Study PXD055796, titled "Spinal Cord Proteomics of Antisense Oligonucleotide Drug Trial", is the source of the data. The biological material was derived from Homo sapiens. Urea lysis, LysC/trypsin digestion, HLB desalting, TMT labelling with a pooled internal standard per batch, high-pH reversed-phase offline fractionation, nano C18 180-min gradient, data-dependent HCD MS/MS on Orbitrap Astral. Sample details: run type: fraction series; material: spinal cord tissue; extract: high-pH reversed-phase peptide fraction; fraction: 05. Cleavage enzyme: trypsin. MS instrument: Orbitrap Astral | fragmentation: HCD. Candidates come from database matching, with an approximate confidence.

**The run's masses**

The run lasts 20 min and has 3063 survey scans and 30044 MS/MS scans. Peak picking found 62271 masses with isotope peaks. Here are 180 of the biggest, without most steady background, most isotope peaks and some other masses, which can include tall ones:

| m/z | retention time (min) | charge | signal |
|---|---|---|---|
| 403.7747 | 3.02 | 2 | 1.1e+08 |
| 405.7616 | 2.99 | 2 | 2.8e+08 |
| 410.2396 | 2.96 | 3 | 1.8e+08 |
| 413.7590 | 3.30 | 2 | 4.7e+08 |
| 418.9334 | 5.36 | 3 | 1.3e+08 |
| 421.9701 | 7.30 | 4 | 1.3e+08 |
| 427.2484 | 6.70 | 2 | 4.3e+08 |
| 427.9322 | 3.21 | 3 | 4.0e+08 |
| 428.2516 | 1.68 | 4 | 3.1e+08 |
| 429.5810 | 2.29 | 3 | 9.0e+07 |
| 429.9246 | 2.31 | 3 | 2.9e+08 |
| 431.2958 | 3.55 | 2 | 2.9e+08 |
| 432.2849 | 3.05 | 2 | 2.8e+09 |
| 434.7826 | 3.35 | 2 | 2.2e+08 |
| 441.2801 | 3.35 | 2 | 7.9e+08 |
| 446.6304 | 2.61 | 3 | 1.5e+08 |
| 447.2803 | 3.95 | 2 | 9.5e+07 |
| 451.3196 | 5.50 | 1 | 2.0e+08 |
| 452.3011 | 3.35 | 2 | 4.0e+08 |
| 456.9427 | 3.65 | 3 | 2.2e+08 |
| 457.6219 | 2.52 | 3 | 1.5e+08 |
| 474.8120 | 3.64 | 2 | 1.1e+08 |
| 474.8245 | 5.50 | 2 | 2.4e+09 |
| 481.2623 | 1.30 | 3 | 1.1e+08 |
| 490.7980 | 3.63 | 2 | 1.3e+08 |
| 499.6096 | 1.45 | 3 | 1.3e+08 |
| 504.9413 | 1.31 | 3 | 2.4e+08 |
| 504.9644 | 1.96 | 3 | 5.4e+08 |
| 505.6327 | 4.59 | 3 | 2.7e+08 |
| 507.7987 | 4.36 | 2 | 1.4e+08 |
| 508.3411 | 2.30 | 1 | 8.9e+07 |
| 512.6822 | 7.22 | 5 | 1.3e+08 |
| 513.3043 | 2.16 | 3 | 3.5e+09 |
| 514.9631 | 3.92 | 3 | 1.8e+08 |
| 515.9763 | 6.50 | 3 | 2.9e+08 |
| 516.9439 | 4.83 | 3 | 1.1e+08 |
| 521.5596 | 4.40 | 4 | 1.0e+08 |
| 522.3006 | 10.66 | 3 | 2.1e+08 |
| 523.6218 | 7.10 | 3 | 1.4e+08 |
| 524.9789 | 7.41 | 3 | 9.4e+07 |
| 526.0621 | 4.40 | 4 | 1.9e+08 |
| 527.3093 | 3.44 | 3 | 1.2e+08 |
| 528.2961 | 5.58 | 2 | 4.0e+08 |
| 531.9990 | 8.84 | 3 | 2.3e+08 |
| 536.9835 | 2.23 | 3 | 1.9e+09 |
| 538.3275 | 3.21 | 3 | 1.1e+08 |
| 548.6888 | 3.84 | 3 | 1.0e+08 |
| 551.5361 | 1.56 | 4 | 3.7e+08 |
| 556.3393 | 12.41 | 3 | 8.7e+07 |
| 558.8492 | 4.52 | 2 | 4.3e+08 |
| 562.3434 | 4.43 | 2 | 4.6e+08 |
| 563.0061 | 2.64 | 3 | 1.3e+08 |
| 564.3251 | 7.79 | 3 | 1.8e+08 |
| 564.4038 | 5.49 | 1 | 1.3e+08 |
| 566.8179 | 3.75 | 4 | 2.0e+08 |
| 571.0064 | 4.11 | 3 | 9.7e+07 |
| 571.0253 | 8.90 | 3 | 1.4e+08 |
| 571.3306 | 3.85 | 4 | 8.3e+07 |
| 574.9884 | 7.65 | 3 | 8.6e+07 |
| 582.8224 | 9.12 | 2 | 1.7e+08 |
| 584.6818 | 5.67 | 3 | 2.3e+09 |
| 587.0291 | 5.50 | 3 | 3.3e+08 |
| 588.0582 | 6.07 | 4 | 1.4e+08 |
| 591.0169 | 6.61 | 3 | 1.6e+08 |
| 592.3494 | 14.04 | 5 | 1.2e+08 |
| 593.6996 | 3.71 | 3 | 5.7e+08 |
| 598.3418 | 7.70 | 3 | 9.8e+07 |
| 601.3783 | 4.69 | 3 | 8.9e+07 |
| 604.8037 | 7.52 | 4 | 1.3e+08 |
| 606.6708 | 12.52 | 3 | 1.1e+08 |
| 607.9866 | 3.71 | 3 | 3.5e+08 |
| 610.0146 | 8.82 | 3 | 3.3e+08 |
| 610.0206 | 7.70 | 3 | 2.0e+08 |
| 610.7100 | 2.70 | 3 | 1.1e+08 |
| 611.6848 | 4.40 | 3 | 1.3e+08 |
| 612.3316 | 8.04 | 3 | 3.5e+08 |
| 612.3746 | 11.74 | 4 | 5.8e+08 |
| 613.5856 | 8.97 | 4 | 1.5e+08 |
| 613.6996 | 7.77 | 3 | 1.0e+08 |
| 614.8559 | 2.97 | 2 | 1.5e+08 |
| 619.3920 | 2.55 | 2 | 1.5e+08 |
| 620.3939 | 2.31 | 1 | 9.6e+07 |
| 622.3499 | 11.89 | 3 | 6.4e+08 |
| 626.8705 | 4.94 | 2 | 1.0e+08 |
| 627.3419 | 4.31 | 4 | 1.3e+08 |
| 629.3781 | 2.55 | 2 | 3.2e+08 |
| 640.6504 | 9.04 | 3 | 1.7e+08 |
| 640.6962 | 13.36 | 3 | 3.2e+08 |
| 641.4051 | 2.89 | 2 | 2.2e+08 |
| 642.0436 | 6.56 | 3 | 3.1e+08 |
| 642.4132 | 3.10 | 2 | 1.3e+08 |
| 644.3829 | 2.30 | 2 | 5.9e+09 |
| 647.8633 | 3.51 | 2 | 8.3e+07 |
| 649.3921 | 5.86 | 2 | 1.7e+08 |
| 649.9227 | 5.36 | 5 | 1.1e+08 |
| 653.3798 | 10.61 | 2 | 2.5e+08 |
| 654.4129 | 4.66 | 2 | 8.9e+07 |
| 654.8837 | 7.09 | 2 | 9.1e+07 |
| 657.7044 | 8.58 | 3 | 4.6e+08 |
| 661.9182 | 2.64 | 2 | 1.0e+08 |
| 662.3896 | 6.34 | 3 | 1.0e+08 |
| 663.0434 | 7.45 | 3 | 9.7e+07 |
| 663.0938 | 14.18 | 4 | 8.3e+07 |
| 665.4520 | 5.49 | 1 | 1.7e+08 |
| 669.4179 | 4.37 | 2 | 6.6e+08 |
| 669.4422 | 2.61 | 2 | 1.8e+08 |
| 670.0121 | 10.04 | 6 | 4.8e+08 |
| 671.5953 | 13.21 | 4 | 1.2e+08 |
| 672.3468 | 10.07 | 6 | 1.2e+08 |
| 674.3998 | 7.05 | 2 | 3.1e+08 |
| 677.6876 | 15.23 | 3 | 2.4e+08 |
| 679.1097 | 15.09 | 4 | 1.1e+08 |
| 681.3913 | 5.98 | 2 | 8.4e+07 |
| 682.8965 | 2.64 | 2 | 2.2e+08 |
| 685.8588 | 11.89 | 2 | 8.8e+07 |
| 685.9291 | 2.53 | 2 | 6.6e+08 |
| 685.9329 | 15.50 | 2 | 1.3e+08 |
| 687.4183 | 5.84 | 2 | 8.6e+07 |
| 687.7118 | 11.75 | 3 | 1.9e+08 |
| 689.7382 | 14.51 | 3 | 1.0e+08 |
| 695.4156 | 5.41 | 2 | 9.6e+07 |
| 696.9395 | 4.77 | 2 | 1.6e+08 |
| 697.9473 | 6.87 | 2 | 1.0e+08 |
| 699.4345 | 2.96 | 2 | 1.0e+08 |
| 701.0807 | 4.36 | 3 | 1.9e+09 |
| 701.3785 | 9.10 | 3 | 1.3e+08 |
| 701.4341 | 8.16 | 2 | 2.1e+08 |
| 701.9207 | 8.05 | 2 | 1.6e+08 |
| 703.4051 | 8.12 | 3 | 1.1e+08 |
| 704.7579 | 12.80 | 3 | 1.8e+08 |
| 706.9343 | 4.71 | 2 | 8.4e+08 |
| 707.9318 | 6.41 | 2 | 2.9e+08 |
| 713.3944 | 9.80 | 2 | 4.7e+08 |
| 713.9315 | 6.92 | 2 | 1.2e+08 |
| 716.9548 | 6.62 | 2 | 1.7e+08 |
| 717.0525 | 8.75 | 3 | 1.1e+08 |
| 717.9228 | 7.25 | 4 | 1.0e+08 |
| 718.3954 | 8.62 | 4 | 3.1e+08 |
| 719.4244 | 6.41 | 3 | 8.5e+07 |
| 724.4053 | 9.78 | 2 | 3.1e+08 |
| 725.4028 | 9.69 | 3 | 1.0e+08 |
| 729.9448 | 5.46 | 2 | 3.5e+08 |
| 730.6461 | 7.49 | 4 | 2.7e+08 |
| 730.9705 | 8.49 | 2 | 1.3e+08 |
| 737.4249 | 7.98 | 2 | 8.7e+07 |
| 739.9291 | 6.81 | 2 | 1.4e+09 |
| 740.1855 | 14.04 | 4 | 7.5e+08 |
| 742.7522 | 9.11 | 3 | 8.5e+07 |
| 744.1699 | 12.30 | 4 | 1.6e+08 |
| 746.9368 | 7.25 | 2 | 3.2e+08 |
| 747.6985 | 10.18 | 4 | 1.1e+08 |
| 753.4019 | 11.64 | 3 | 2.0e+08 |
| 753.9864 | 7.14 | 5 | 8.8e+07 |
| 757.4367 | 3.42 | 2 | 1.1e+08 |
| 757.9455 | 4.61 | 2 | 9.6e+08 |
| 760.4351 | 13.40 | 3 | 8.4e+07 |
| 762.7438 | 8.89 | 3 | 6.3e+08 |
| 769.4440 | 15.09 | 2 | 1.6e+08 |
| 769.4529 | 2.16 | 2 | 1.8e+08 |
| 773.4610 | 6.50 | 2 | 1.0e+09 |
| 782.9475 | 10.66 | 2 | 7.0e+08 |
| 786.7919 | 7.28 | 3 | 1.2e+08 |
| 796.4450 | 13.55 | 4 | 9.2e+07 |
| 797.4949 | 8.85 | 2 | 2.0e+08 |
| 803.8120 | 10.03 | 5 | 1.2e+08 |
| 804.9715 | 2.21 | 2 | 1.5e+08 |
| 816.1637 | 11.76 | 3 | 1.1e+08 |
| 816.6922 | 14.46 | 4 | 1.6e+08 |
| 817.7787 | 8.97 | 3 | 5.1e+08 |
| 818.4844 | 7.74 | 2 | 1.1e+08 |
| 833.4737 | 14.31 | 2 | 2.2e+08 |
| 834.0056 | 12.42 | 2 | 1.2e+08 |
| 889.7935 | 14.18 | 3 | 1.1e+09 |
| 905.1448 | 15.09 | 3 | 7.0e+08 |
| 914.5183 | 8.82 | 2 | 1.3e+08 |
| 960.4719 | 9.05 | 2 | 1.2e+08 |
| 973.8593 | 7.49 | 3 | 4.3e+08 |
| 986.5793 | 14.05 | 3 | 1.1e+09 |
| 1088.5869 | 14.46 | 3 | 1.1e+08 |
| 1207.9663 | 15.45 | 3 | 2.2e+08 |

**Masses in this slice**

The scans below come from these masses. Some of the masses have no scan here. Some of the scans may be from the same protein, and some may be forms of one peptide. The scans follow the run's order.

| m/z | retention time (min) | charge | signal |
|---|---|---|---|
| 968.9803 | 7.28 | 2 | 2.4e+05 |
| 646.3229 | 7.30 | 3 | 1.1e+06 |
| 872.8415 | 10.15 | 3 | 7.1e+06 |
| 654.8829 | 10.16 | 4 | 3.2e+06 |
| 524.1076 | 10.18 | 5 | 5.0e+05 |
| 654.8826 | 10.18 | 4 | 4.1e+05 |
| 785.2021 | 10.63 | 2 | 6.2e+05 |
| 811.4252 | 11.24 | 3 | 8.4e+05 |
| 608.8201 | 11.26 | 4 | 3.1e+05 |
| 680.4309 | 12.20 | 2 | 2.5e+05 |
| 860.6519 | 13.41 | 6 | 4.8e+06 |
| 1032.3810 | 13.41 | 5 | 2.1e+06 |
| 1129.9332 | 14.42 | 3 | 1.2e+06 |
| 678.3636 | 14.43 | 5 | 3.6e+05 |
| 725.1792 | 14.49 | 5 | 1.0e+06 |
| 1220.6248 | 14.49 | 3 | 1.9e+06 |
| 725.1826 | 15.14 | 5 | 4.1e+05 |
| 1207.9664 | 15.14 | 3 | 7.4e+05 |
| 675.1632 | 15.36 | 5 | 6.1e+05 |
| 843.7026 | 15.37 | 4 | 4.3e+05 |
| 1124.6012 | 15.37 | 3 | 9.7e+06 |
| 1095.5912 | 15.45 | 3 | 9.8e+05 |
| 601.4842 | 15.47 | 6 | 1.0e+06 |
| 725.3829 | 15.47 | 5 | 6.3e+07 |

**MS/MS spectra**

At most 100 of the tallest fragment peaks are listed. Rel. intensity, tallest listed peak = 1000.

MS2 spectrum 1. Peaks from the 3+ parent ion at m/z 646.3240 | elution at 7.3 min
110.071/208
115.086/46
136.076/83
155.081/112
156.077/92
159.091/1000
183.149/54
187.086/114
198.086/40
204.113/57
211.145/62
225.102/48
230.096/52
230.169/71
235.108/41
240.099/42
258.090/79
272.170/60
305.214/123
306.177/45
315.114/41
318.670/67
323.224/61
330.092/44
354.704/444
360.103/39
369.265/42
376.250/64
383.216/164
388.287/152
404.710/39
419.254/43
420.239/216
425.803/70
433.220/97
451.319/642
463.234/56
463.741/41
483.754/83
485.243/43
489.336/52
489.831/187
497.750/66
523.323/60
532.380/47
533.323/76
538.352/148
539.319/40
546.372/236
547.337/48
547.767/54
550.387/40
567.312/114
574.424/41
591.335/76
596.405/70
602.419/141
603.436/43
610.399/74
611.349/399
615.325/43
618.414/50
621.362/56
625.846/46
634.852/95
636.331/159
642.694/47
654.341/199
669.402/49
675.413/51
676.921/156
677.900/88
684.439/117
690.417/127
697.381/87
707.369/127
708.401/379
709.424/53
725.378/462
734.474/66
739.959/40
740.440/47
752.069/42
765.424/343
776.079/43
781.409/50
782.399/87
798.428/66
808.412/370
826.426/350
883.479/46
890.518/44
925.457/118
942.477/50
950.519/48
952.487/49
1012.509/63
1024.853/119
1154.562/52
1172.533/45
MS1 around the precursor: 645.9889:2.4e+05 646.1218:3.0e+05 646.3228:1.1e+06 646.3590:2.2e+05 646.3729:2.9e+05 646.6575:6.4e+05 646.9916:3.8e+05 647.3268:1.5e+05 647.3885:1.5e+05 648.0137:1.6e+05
Peptide: [TMTpro]-DFSATWC[Carbamidomethyl]GPC[Carbamidomethyl]K[TMTpro] 99%
Assigned peaks: 159.091 (imm. W); 451.319 (y1); 725.378 (b4); 354.704 (y3(2+)); 611.349 (y2); 708.401 (y3); 808.412 (b5-H2O); 826.426 (b5); 765.424 (y4); 420.239 (b1); 654.341 (b3); 383.216 (y4(2+)); 636.331 (b3-H2O); 707.369 (b4-H2O); 305.214 (whole tag); 925.457 (y5); 567.312 (b2); 155.081 (internal GP); 697.381 (a4); 258.090 (internal PC[Carbamidomethyl]); 798.428 (a5); 1012.509 (b6); 463.234 (y5(2+)); 230.096 (internal PC[Carbamidomethyl]-CO); 1172.533 (b7); 306.177 (y2(2+)); 235.108 (internal FS); 315.114 (internal C[Carbamidomethyl]GP); 539.319 (a2)

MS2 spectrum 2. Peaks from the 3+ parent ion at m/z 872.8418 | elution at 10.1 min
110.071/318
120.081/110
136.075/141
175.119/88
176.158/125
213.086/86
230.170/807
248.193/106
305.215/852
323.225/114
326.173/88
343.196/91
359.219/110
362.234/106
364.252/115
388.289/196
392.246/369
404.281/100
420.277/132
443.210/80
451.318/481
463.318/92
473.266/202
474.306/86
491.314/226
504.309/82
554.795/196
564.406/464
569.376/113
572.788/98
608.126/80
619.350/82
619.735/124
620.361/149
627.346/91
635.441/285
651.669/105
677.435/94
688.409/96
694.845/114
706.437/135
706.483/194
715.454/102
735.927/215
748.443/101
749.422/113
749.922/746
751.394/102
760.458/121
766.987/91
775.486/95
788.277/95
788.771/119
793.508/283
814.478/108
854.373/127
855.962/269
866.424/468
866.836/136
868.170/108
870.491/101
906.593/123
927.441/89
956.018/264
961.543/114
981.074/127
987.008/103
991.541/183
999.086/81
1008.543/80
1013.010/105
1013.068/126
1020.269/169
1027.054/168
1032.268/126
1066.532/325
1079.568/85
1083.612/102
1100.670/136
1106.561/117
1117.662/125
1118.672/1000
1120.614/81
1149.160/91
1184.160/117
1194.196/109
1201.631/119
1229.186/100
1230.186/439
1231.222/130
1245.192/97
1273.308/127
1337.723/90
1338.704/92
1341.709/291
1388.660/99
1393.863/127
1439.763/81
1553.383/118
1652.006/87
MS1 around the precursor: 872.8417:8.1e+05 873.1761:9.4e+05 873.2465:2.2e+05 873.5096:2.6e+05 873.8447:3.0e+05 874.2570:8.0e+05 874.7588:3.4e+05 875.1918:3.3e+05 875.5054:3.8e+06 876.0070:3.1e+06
Peptide: [TMTpro]-SVEMDVTK[TMTpro]PDLSAALK[TMTpro] 99%
Assigned peaks: 1118.672 (y8); 305.215 (whole tag); 749.922 (b8(2+)); 451.318 (y1); 866.424 (b5); 564.406 (y2); 392.246 (b1); 1066.532 (b7); 635.441 (y3); 793.508 (y5); 855.962 (b10(2+)); 956.018 (b12(2+)); 491.314 (b2); 706.483 (y4); 991.541 (b13(2+)); 1027.054 (b14(2+)); 620.361 (b3); 866.836 (precursor-H2O(3+)); 1100.670 (y8-H2O); 906.593 (y6); 364.252 (a1); 751.394 (b4); 1083.612 (b15(2+)); 775.486 (y5-H2O); 463.318 (a2); 343.196 (internal LSAA); 766.987 (y9-H2O(2+)); 326.173 (internal PDL); 1652.006 (y10); 213.086 (internal PD); 999.086 (y13(2+))

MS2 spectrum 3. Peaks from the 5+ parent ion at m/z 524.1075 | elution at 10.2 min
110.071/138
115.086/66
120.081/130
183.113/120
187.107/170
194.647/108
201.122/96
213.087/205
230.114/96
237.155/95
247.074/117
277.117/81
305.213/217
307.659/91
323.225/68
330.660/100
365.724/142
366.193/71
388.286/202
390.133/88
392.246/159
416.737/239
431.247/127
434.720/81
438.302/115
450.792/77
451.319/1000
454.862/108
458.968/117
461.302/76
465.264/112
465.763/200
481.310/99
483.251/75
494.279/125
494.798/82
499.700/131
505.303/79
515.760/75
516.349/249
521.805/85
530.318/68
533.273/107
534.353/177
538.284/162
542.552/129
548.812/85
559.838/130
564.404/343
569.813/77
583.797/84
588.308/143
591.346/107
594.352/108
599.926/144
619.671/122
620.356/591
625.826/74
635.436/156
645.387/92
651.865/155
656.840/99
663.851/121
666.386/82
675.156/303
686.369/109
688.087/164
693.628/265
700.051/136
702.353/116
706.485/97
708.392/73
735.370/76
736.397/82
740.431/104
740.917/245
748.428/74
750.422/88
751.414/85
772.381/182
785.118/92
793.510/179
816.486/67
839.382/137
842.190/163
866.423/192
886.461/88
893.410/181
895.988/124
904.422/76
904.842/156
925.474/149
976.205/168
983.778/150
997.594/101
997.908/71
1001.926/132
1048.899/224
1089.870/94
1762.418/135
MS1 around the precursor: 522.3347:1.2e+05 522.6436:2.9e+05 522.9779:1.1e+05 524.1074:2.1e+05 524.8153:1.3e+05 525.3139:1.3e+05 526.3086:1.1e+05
Same neutral mass as scan 2, in a different charge state and at about the same time. Recurring here: that scan's b1, b3, b5, y1, y2, y3 and y5.
Peptide: [TMTpro]-SVEMDVTK[TMTpro]PDLSAALK[TMTpro] 99%
Assigned peaks: 451.319 (y1); 620.356 (b3); 564.404 (y2); 740.917 (b8-H2O(2+)); 305.213 (whole tag); 866.423 (b5); 793.510 (y5); 392.246 (b1); 635.436 (y3); 559.838 (y8(2+)); 230.114 (internal SAA); 645.387 (internal K[TMTpro]PD); 666.386 (y13(3+))

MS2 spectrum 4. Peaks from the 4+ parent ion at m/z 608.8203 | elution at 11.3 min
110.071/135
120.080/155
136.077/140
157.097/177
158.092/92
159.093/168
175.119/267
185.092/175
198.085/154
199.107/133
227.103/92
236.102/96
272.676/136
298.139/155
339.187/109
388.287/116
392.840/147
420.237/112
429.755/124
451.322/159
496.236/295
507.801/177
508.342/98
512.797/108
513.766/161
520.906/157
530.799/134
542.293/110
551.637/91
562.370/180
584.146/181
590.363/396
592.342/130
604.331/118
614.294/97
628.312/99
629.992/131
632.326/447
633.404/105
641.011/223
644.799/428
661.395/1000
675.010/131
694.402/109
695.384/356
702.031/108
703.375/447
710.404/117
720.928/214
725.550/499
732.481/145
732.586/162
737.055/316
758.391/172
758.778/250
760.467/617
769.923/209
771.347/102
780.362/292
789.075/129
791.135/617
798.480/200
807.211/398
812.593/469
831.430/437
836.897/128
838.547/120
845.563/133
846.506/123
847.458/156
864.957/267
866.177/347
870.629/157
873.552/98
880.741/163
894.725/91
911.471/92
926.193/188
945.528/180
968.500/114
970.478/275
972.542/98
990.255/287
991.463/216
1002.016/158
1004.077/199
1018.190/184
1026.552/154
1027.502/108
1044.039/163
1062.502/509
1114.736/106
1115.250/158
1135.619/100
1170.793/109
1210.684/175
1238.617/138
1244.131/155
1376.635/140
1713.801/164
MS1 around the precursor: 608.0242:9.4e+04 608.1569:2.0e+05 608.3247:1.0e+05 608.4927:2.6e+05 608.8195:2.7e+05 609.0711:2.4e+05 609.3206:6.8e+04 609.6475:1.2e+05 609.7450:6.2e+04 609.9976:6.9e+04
Peptide: [TMTpro]-VWAVLPSSPEAC[Carbamidomethyl]GAASLQER 99%
Assigned peaks: 661.395 (b3); 760.467 (b4); 1062.502 (y10); 703.375 (y6); 632.326 (y5); 831.430 (y8); 644.799 (y12(2+)); 590.363 (b2); 496.236 (y9(2+)); 780.362 (y15(2+)); 175.119 (y1); 991.463 (y9); 562.370 (a2); 159.093 (imm. W); 298.139 (internal PEA); 836.897 (y16(2+)); 633.404 (a3); 771.347 (y15-H2O(2+)); 873.552 (b5); 158.092 (y1-NH3)

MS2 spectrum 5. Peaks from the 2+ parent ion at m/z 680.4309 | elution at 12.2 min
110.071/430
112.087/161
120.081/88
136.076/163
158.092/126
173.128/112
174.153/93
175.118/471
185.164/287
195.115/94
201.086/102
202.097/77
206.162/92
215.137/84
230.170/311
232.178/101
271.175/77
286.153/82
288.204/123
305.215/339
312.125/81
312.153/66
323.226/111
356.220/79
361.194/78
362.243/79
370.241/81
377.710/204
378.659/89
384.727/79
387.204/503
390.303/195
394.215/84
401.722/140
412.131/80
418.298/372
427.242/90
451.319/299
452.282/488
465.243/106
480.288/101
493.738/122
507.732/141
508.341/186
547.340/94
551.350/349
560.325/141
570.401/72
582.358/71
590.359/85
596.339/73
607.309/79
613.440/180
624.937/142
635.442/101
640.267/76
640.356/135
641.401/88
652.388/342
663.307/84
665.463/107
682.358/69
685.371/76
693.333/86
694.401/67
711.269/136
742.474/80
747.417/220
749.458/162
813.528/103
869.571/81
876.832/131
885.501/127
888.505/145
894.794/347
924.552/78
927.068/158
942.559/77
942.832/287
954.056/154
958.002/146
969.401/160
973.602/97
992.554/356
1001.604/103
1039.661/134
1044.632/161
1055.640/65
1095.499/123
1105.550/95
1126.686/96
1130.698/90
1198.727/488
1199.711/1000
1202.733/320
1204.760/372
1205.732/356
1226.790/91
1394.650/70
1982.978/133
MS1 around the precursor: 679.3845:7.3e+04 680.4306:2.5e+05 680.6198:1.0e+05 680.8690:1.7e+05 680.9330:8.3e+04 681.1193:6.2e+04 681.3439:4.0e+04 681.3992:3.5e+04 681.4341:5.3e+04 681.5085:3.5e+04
Peptide: [TMTpro]-LEAELLVLR 90%
Assigned peaks: 175.118 (y1); 418.298 (b1); 305.215 (whole tag); 747.417 (b4); 390.303 (a1); 613.440 (y5); 112.087 (imm. R-NH3); 158.092 (y1-NH3); 288.204 (y2); 813.528 (y7); 973.602 (b6); 547.340 (b2); 370.241 (y3-NH3); 742.474 (y6); 924.552 (y8-H2O); 942.559 (y8); 271.175 (y2-NH3)

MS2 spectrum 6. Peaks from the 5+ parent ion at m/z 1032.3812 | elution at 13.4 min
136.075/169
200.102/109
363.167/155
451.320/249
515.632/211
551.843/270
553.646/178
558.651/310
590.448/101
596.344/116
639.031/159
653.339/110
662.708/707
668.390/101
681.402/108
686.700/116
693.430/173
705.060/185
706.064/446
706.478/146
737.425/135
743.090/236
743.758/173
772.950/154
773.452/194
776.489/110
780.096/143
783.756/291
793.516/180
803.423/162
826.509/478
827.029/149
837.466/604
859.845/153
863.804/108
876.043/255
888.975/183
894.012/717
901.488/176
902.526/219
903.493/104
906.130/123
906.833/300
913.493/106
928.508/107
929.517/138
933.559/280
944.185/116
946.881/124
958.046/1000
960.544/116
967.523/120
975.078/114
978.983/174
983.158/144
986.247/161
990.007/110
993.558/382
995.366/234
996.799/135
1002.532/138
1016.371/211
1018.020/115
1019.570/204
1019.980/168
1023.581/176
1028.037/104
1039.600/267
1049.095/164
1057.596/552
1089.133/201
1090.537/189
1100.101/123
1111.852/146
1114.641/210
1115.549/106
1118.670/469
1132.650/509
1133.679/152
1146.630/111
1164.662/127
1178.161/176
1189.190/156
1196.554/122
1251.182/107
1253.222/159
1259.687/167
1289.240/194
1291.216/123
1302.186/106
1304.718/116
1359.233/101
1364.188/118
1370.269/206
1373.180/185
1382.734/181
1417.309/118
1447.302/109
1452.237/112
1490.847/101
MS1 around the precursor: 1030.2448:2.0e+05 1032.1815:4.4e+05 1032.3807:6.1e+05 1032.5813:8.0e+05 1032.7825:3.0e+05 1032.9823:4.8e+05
Relative to scan 2, this peptide measures about 2541.37 Da heavier. The peaks in common include that scan's y1, y4, y5 and y8.
Peptide: [TMTpro]-K[TMTpro]VHEEEIAELQAQIQYAQISVEM[Oxidation]DVTK[TMTpro]PDLSAALK[TMTpro] 99%
Assigned peaks: 958.046 (b11(2+)); 894.012 (b10(2+)); 662.708 (b12(3+)); 837.466 (b9(2+)); 1057.596 (b13(2+)); 1132.650 (y16-CH4SO(2+)); 826.509 (y10(2+)); 1118.670 (y8); 993.558 (b12(2+)); 558.651 (b9(3+)); 933.559 (y12(2+)); 551.843 (b4(2+)); 876.043 (y11(2+)); 451.320 (y1); 743.090 (b14(3+)); 515.632 (b8(3+)); 1019.570 (precursor-CH4SO(5+)); 773.452 (b8(2+) iso1); 793.516 (y5); 1178.161 (b15(2+)); 136.075 (imm. Y); 1259.687 (b16(2+)); 1049.095 (b13-NH3(2+)); 639.031 (b11(3+)); 363.167 (internal QYA); 772.950 (b8(2+)); 706.478 (y4); 737.425 (b7(2+)); 1164.662 (y16(2+)); 944.185 (b19(3+)); 596.344 (b10(3+)); 776.489 (y5-NH3); 200.102 (internal QA); 863.804 (b17(3+)); 1251.182 (b16-NH3(2+)); 1359.233 (b18(2+))

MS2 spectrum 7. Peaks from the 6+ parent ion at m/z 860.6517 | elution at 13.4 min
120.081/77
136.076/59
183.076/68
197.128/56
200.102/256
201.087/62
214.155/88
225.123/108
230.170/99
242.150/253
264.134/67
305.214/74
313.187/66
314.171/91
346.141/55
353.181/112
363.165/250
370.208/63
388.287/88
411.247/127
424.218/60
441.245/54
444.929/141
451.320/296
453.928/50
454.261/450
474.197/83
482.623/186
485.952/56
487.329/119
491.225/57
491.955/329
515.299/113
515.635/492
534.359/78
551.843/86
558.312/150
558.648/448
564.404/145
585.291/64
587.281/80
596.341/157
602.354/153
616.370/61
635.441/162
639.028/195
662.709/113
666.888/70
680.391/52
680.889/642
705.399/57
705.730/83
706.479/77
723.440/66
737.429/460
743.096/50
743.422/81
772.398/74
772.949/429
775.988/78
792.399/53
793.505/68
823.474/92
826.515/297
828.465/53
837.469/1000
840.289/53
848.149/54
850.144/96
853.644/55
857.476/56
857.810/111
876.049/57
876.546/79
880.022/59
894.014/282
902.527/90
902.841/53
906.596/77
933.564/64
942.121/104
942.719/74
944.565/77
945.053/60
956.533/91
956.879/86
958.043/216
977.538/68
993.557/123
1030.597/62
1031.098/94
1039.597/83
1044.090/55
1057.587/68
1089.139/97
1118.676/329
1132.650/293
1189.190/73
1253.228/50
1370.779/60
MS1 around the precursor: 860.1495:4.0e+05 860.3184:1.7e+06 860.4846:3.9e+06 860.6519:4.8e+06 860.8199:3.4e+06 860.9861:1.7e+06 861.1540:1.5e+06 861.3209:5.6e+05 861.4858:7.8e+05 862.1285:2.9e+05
Peptide: [TMTpro]-K[TMTpro]VHEEEIAELQAQIQYAQISVEM[Oxidation]DVTK[TMTpro]PDLSAALK[TMTpro] as its M+1 isotope 95%
Assigned peaks: 837.469 (b9(2+)); 680.889 (b6(2+)); 515.635 (b8(3+)); 737.429 (b7(2+)); 454.261 (b6(3+)); 558.648 (b9(3+)); 772.949 (b8(2+)); 491.955 (b7(3+)); 1118.676 (y8); 826.515 (y10(2+)); 451.320 (y1); 894.014 (b10(2+)); 200.102 (internal QA); 242.150 (internal LQ); 363.165 (internal QYA); 958.043 (b11(2+)); 639.028 (b11(3+)); 635.441 (y3); 596.341 (b10(3+)); 564.404 (y2); 411.247 (b5(3+)); 993.557 (b12(2+)); 487.329 (b3(2+)); 662.709 (b12(3+)); 314.171 (internal EIA); 214.155 (internal LQ-CO); 551.843 (b4(2+)); 705.730 (b13(3+) iso1); 876.546 (y11(2+) iso1); 775.988 (y9(2+)); 534.359 (internal TK[TMTpro]); 906.596 (y6); 706.479 (y4); 305.214 (whole tag); 793.505 (y5); 183.076 (internal AE-H2O); 1057.587 (b13(2+)); 313.187 (internal LQA); 933.564 (y12(2+)); 370.208 (internal QIQ); 201.087 (internal AE); 616.370 (b5(2+)); 136.076 (imm. Y); 876.049 (y11(2+)); 491.225 (internal QYAQ); 705.399 (b13(3+)); 857.476 (precursor-H2O(6+)); 441.245 (internal LQAQ); 828.465 (b9-H2O(2+)); 743.096 (b14(3+))

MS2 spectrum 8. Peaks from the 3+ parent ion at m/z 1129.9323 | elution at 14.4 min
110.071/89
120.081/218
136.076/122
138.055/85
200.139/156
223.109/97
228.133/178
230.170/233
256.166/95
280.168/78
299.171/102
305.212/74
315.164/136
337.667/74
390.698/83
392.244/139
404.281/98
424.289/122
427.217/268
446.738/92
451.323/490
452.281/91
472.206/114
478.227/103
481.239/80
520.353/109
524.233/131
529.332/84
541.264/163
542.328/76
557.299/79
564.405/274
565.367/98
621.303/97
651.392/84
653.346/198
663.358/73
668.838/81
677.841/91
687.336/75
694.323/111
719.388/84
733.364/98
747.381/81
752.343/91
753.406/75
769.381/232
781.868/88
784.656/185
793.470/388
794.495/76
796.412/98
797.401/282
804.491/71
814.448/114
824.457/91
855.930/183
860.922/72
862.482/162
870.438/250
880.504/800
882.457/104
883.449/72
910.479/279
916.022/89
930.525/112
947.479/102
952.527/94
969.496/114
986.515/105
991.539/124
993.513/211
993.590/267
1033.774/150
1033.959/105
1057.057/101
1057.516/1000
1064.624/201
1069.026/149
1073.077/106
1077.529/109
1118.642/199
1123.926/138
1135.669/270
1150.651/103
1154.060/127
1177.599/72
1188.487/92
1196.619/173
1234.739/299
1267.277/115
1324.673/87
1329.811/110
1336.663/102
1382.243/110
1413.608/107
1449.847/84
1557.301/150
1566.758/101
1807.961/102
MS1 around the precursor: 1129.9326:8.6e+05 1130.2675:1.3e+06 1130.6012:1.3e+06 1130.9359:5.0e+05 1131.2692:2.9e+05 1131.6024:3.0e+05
Peptide: [TMTpro]-SSSSGSLM[Oxidation]PSLENLDLSQVAAISNDLK[TMTpro] 99%
Assigned peaks: 1057.516 (b8); 880.504 (y5); 451.323 (y1); 793.470 (y4); 1234.739 (y9); 797.401 (b6); 910.479 (b7); 564.405 (y2); 1135.669 (y8); 427.217 (internal PSLE); 993.590 (y6); 993.513 (b8-CH4SO); 1064.624 (y7); 1118.642 (y8-NH3); 653.346 (b4); 541.264 (internal PSLEN); 862.482 (y5-H2O); 392.244 (b1); 1123.926 (precursor-H2O(3+)); 315.164 (internal SQV); 472.206 (internal ENLD); 1336.663 (b11-H2O); 299.171 (internal QVA); 256.166 (internal AAI); 1449.847 (y11); 305.212 (whole tag); 1177.599 (b10-CH4SO)

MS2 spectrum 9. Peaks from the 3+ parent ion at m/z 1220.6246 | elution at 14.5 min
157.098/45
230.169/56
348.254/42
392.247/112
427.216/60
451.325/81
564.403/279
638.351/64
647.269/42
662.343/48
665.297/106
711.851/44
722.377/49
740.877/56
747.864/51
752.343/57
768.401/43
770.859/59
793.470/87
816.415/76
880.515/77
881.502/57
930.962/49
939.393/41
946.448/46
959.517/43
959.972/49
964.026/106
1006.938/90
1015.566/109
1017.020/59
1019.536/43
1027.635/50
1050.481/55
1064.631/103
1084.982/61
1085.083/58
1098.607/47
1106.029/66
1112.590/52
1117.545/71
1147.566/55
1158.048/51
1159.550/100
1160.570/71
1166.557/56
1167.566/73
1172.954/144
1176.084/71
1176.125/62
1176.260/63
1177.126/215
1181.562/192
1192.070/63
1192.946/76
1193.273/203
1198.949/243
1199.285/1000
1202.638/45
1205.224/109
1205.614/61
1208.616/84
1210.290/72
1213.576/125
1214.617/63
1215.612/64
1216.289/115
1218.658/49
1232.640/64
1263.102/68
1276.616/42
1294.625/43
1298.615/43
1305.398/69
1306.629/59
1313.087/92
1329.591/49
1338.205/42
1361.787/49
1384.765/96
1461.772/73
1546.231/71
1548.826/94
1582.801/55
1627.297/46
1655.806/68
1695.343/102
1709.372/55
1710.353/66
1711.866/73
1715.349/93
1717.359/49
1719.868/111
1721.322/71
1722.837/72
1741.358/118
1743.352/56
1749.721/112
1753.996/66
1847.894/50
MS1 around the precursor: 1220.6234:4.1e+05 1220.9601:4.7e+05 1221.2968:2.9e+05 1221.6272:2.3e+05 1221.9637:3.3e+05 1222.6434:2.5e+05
Peptide: [TMTpro]-SYSSSSGSLM[Oxidation]PSLENLDLSQVAAISNDLK[TMTpro], carrying a sodium ion in place of a proton (+21.982 Da) at an undetermined site 40%
Assigned peaks: 1199.285 (precursor-CH4SO(3+)); 564.403 (y2); 1177.126 (y19(2+)); 392.247 (b1); 964.026 (y15(2+)); 1064.631 (y7); 793.470 (y4); 451.325 (y1); 880.515 (y5); 816.415 (b5); 1160.570 (b9); 1214.617 (precursor-H2O(3+)); 1085.083 (y17(2+)); 1847.894 (b15); 1019.536 (y16-H2O(2+))

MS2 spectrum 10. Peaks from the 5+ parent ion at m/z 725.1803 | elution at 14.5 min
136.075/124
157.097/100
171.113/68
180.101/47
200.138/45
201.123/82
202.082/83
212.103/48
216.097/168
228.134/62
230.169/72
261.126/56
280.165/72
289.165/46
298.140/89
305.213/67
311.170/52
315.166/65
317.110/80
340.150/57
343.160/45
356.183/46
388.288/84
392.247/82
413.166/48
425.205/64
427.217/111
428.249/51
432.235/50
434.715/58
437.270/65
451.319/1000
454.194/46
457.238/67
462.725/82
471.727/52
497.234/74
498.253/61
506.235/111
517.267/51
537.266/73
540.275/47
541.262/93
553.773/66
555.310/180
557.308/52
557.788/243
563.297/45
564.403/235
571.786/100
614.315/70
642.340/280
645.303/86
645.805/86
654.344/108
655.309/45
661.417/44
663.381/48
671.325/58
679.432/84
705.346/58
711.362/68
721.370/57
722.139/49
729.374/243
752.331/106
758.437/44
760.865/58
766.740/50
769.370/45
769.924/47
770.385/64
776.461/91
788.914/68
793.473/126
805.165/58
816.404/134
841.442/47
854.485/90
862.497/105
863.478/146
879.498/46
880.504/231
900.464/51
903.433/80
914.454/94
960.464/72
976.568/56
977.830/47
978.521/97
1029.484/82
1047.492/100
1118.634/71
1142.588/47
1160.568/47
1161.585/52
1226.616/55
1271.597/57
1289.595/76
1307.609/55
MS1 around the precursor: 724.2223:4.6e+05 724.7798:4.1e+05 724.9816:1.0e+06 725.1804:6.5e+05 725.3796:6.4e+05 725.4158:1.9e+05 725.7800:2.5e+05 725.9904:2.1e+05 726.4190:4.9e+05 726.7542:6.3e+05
Compared with scan 8, the neutral mass is about 234.09 Da heavier. The peaks in common include scan 8's b1, y1, y2, y4 and y5.
Peptide: [TMTpro]-SYSSSSGSLMPSLENLDLSQVAAISNDLK[TMTpro] 99%
Assigned peaks: 451.319 (y1); 642.340 (b3); 729.374 (b4); 564.403 (y2); 880.504 (y5); 555.310 (b2); 216.097 (internal SQ); 863.478 (y5-NH3); 816.404 (b5); 793.473 (y4); 136.075 (imm. Y); 427.217 (internal PSLE); 654.344 (internal PSLENL); 862.497 (y5-H2O); 1047.492 (b8); 541.262 (internal PSLEN); 679.432 (y3); 202.082 (internal SN); 392.247 (b1); 1029.484 (b8-H2O); 201.123 (internal SL); 903.433 (b6); 317.110 (internal SND); 960.464 (b7); 1118.634 (y8-NH3); 171.113 (internal VA); 711.362 (b4-H2O); 305.213 (whole tag); 315.166 (internal SQV); 228.134 (internal NL); 976.568 (y6-NH3); 428.249 (internal LSQV); 1160.568 (b9); 200.138 (internal NL-CO); 343.160 (internal NLD); 661.417 (y3-H2O)

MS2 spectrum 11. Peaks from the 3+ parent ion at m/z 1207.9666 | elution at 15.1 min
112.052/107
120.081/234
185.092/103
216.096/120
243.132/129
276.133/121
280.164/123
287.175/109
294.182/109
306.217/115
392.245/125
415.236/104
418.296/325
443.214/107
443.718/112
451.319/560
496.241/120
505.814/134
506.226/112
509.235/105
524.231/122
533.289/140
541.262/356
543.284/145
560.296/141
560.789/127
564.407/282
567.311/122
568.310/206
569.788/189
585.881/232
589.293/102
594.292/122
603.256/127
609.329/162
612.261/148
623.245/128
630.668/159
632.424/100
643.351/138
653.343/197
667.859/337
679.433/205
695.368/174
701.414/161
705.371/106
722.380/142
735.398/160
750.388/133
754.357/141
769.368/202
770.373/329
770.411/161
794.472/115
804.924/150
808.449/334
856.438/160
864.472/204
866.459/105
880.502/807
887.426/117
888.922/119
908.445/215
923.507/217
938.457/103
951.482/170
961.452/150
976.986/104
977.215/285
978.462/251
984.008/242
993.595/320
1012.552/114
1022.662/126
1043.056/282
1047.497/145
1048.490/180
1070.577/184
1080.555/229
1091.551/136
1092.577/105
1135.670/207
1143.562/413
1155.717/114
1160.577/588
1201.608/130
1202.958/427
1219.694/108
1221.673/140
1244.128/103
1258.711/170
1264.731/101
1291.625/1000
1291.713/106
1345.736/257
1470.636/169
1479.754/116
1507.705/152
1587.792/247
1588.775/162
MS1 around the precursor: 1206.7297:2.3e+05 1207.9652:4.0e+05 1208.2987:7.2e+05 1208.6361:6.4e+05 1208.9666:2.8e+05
Same neutral mass as scan 10, at another charge. The peaks in common include that scan's b1, b8, b9, y1, y2, y3 and y5.
Peptide: [TMTpro]-SYSSSSGSLMPSLENLDLSQVAAISNDLK[TMTpro] 90%
Assigned peaks: 1291.625 (b10); 880.502 (y5); 1160.577 (b9); 451.319 (y1); 541.262 (internal PSLEN); 993.595 (y6); 564.407 (y2); 1135.670 (y8); 679.433 (y3); 1588.775 (b13); 1047.497 (b8); 392.245 (b1)

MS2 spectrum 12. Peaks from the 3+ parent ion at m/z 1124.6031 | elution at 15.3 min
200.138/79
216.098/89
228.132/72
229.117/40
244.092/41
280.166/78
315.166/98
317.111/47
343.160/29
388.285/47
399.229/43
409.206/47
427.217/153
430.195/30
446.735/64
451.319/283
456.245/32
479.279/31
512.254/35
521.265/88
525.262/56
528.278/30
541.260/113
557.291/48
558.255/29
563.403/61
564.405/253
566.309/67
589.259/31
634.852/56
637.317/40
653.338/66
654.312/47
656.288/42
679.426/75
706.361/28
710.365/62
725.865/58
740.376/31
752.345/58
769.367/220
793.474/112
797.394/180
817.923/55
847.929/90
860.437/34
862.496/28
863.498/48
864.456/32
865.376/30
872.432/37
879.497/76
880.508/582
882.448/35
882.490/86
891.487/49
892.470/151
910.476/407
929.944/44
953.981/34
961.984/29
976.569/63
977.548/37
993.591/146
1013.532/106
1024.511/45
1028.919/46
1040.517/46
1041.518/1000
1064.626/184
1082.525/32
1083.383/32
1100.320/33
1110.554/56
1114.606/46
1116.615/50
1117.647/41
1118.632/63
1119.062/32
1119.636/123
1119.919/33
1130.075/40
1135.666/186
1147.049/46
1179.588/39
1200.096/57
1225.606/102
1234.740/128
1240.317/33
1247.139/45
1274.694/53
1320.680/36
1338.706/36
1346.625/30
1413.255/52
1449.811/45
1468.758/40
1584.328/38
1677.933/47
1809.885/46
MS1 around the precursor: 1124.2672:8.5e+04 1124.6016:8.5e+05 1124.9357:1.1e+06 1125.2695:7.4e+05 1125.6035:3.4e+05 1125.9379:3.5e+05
Compared with scan 8, the neutral mass is about 15.99 Da lighter. Shared peaks include that scan's y1, y2, y4, y5, y6, y7, y8 and y9. Shifted by that mass: that scan's b8 to 1041.518.
Peptide: [TMTpro]-SSSSGSLMPSLENLDLSQVAAISNDLK[TMTpro] 99%
Assigned peaks: 1041.518 (b8); 880.508 (y5); 910.476 (b7); 451.319 (y1); 564.405 (y2); 1135.666 (y8); 1064.626 (y7); 797.394 (b6); 427.217 (internal PSLE); 892.470 (b7-H2O); 993.591 (y6); 1234.740 (y9); 541.260 (internal PSLEN); 793.474 (y4); 1225.606 (b10); 315.166 (internal SQV); 216.098 (internal SQ); 882.490 (a7); 200.138 (internal NL-CO); 679.426 (y3); 228.132 (internal NL); 566.309 (b3); 653.338 (b4); 976.569 (y6-NH3); 1118.632 (y8-NH3); 710.365 (b5); 317.111 (internal SND); 1677.933 (y13); 1809.885 (b15); 1449.811 (y11); 1117.647 (y8-H2O); 244.092 (internal EN); 229.117 (internal LD); 1320.680 (b11-H2O); 1338.706 (b11); 456.245 (internal NLDL); 479.279 (b2); 430.195 (internal ISND); 343.160 (internal NLD); 862.496 (y5-H2O)

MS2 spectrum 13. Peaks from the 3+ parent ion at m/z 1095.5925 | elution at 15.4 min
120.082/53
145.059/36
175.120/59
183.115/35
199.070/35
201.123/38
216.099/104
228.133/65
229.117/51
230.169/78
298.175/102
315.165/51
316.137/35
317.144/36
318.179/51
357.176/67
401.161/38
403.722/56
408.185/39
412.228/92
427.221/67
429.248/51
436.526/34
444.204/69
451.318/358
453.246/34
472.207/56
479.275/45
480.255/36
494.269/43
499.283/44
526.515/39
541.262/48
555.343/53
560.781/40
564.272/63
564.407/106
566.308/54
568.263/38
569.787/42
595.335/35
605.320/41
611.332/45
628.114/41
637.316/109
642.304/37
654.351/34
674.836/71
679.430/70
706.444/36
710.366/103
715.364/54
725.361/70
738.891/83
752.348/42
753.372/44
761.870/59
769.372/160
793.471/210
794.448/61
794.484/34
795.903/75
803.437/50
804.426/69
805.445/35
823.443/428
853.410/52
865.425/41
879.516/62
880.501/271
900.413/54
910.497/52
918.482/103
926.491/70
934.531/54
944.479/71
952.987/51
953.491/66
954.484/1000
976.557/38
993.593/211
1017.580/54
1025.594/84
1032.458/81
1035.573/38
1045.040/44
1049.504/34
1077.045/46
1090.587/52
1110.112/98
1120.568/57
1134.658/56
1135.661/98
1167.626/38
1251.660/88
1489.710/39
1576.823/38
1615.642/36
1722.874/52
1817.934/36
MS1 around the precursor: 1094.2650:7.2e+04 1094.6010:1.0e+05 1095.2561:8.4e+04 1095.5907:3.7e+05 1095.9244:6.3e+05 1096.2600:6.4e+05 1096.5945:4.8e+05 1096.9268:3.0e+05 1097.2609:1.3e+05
Compared with scan 12, this peptide measures about 87.03 Da lighter. The peaks in common include scan 12's b3, y1, y2, y3, y4, y5, y6 and y8. Shifted by that mass: scan 12's b6 to 710.366 (b5 here), b7 to 823.443 (b6 here), b8 to 954.484 (b7 here), b11 to 1251.660 (b10 here), b15 to 1722.874 (b14 here).
Peptide: [TMTpro]-SSSGSLMPSLENLDLSQVAAISNDLK[TMTpro] 99%
Assigned peaks: 954.484 (b7); 823.443 (b6); 451.318 (y1); 880.501 (y5); 993.593 (y6); 793.471 (y4); 564.407 (y2); 216.099 (internal SQ); 710.366 (b5); 298.175 (internal PSL); 1135.661 (y8); 1251.660 (b10); 679.430 (y3); 926.491 (a7); 444.204 (internal SLEN); 357.176 (internal LEN); 228.133 (internal NL); 1120.568 (b9-H2O); 566.308 (b3); 1722.874 (b14); 229.117 (internal LD); 315.165 (internal SQV); 541.262 (internal PSLEN); 479.275 (b2); 605.320 (b4-H2O); 201.123 (internal SL); 976.557 (y6-NH3); 1817.934 (b15-H2O); 145.059 (internal SG); 805.445 (b6-H2O)

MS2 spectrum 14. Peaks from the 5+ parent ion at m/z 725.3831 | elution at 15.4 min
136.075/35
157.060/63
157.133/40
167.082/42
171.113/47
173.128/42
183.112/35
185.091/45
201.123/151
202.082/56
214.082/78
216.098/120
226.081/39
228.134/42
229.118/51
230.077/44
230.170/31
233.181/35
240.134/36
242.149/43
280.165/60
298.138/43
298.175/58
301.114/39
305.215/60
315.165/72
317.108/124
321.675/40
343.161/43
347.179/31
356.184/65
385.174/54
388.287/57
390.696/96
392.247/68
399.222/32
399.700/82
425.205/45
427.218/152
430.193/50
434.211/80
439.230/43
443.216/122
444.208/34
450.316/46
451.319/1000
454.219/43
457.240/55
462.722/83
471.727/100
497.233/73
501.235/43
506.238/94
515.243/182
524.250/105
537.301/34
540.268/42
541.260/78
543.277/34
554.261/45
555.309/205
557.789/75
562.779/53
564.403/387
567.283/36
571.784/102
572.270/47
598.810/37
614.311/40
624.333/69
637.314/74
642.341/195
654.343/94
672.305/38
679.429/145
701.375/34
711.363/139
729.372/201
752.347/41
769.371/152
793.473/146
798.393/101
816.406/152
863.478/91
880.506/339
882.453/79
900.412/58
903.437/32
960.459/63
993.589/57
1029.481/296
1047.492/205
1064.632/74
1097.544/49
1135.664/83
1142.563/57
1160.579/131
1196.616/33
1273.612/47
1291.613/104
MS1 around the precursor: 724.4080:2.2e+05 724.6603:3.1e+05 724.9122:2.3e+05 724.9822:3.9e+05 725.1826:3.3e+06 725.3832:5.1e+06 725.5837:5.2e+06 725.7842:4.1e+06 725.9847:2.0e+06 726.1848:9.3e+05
Peptide: [TMTpro]-SYSSSSGSLMPSLENLDLSQVAAISNDLK[TMTpro] as its M+1 isotope 98%
Assigned peaks: 451.319 (y1); 564.403 (y2); 880.506 (y5); 1029.481 (b8-H2O); 555.309 (b2); 1047.492 (b8); 729.372 (b4); 642.341 (b3); 427.218 (internal PSLE); 816.406 (b5); 201.123 (internal SL); 793.473 (y4); 679.429 (y3); 711.363 (b4-H2O); 1160.579 (b9); 317.108 (internal SND); 216.098 (internal SQ); 1291.613 (b10); 798.393 (b5-H2O); 654.343 (internal PSLENL); 863.478 (y5-NH3); 1135.664 (y8); 541.260 (internal PSLEN); 1064.632 (y7); 315.165 (internal SQV); 624.333 (b3-H2O); 392.247 (b1); 960.459 (b7); 280.165 (internal PSL-H2O); 305.215 (whole tag); 298.175 (internal PSL); 1142.563 (b9-H2O); 993.589 (y6); 202.082 (internal SN); 229.118 (internal LD); 430.193 (internal ISND); 1273.612 (b10-H2O); 171.113 (internal VA); 185.091 (internal PS); 230.077 (internal ND); 343.161 (internal NLD); 242.149 (internal VAA); 228.134 (internal NL); 167.082 (internal PS-H2O); 173.128 (internal SL-CO); 136.075 (imm. Y); 183.112 (internal SL-H2O); 537.301 (b2-H2O); 444.208 (internal SLEN); 701.375 (a4); 903.437 (b6)

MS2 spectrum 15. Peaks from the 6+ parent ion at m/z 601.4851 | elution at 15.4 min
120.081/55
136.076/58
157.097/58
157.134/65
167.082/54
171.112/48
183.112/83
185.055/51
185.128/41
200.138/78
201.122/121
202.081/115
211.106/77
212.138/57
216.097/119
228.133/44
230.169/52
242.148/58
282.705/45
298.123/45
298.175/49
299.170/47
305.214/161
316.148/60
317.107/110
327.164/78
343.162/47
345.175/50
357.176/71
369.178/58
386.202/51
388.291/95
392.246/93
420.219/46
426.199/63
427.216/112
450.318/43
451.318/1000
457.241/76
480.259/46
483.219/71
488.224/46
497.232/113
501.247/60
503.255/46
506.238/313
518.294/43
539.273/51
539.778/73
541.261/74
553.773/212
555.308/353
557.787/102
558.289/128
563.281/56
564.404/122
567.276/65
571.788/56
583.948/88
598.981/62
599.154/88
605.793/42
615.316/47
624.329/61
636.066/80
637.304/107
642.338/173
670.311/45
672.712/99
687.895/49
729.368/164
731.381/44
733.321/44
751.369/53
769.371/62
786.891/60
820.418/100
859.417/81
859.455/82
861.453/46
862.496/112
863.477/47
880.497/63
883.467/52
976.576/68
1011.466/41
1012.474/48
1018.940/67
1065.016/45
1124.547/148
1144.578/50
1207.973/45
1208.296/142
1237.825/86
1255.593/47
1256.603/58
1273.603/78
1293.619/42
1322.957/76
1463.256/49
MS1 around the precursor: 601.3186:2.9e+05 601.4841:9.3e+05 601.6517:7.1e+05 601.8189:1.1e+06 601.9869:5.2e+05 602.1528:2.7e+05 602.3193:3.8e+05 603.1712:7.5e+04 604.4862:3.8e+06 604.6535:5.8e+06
Peptide: [TMTpro]-SYSSSSGS[Dehydrated]LMPSLENLDLSQVAAISNDLK[TMTpro] 15%; alternatively [TMTpro]-SYSSS[Dehydrated]SGSLMPSLENLDLSQVAAISNDLK[TMTpro] 10%; alternatively [TMTpro]-SYSSSS[Dehydrated]GSLMPSLENLDLSQVAAISNDLK[TMTpro] 10%
Assigned peaks for the first candidate: 451.318 (y1); 555.308 (b2); 642.338 (b3); 729.368 (b4); 305.214 (whole tag); 1124.547 (b9-H2O); 564.404 (y2); 862.496 (y5-H2O); 427.216 (internal PSLE); 317.107 (internal SND); 392.246 (b1); 327.164 (internal SGS[Dehydrated]L); 1273.603 (b10); 541.261 (internal PSLEN); 357.176 (internal LEN); 976.576 (y6-NH3); 880.497 (y5); 624.329 (b3-H2O); 316.148 (internal DLS); 1256.603 (b10-H2O iso1); 242.148 (internal VAA); 136.076 (imm. Y); 386.202 (internal SQVA); 298.175 (internal PSL); 1012.474 (b8-H2O iso1); 863.477 (y5-NH3); 299.170 (internal QVA); 1255.593 (b10-H2O); 343.162 (internal NLD); 282.705 (y2(2+)); 1011.466 (b8-H2O)

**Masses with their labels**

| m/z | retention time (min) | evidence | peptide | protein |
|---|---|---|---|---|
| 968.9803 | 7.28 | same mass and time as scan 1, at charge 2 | [TMTpro]-DFSATWC[Carbamidomethyl]GPC[Carbamidomethyl]K[TMTpro] | TXN |
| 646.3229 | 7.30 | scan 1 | [TMTpro]-DFSATWC[Carbamidomethyl]GPC[Carbamidomethyl]K[TMTpro] | TXN |
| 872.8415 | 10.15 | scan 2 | [TMTpro]-SVEMDVTK[TMTpro]PDLSAALK[TMTpro] | NEFL |
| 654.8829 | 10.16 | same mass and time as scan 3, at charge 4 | [TMTpro]-SVEMDVTK[TMTpro]PDLSAALK[TMTpro] | NEFL |
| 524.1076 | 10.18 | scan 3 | [TMTpro]-SVEMDVTK[TMTpro]PDLSAALK[TMTpro] | NEFL |
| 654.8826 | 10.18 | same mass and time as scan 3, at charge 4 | [TMTpro]-SVEMDVTK[TMTpro]PDLSAALK[TMTpro] | NEFL |
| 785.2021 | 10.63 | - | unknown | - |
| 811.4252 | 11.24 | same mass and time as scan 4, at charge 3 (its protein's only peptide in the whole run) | [TMTpro]-VWAVLPSSPEAC[Carbamidomethyl]GAASLQER | IBA57 (rests on one peptide) |
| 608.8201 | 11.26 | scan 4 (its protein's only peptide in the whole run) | [TMTpro]-VWAVLPSSPEAC[Carbamidomethyl]GAASLQER | IBA57 (rests on one peptide) |
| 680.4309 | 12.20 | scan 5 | [TMTpro]-LEAELLVLR | NEFL |
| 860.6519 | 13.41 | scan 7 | [TMTpro]-K[TMTpro]VHEEEIAELQAQIQYAQISVEM[Oxidation]DVTK[TMTpro]PDLSAALK[TMTpro] as its M+1 isotope | NEFL |
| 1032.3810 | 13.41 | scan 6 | [TMTpro]-K[TMTpro]VHEEEIAELQAQIQYAQISVEM[Oxidation]DVTK[TMTpro]PDLSAALK[TMTpro] | NEFL |
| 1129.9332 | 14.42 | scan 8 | [TMTpro]-SSSSGSLM[Oxidation]PSLENLDLSQVAAISNDLK[TMTpro] | NEFL |
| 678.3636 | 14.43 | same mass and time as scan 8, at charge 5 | [TMTpro]-SSSSGSLM[Oxidation]PSLENLDLSQVAAISNDLK[TMTpro] | NEFL |
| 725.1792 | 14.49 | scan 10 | [TMTpro]-SYSSSSGSLMPSLENLDLSQVAAISNDLK[TMTpro] | NEFL |
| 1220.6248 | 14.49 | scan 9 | [TMTpro]-SYSSSSGSLM[Oxidation]PSLENLDLSQVAAISNDLK[TMTpro] with a sodium ion in place of a proton (+21.982 Da); the site is not settled (only a guess) | NEFL, if the peptide is right |
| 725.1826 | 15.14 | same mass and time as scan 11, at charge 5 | [TMTpro]-SYSSSSGSLMPSLENLDLSQVAAISNDLK[TMTpro] | NEFL |
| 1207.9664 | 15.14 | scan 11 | [TMTpro]-SYSSSSGSLMPSLENLDLSQVAAISNDLK[TMTpro] | NEFL |
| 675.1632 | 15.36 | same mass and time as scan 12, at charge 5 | [TMTpro]-SSSSGSLMPSLENLDLSQVAAISNDLK[TMTpro] | NEFL |
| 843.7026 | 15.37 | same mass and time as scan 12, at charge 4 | [TMTpro]-SSSSGSLMPSLENLDLSQVAAISNDLK[TMTpro] | NEFL |
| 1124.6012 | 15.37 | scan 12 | [TMTpro]-SSSSGSLMPSLENLDLSQVAAISNDLK[TMTpro] | NEFL |
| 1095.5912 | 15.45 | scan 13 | [TMTpro]-SSSGSLMPSLENLDLSQVAAISNDLK[TMTpro] | NEFL |
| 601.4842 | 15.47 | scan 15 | [TMTpro]-SYSSSSGS[Dehydrated]LMPSLENLDLSQVAAISNDLK[TMTpro] (only a guess) | NEFL, if the peptide is right |
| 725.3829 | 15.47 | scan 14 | [TMTpro]-SYSSSSGSLMPSLENLDLSQVAAISNDLK[TMTpro] as its M+1 isotope | NEFL |

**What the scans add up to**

- Scans 2, 3, 5, 6, 7, 8, 10, 11, 12, 13 and 14: 6 peptides of Neurofilament light polypeptide (NEFL, P07196). These scans cover residues 56-84, 118-126 and 225-259 of its 543 residues. Scans 9 and 15 may belong here too.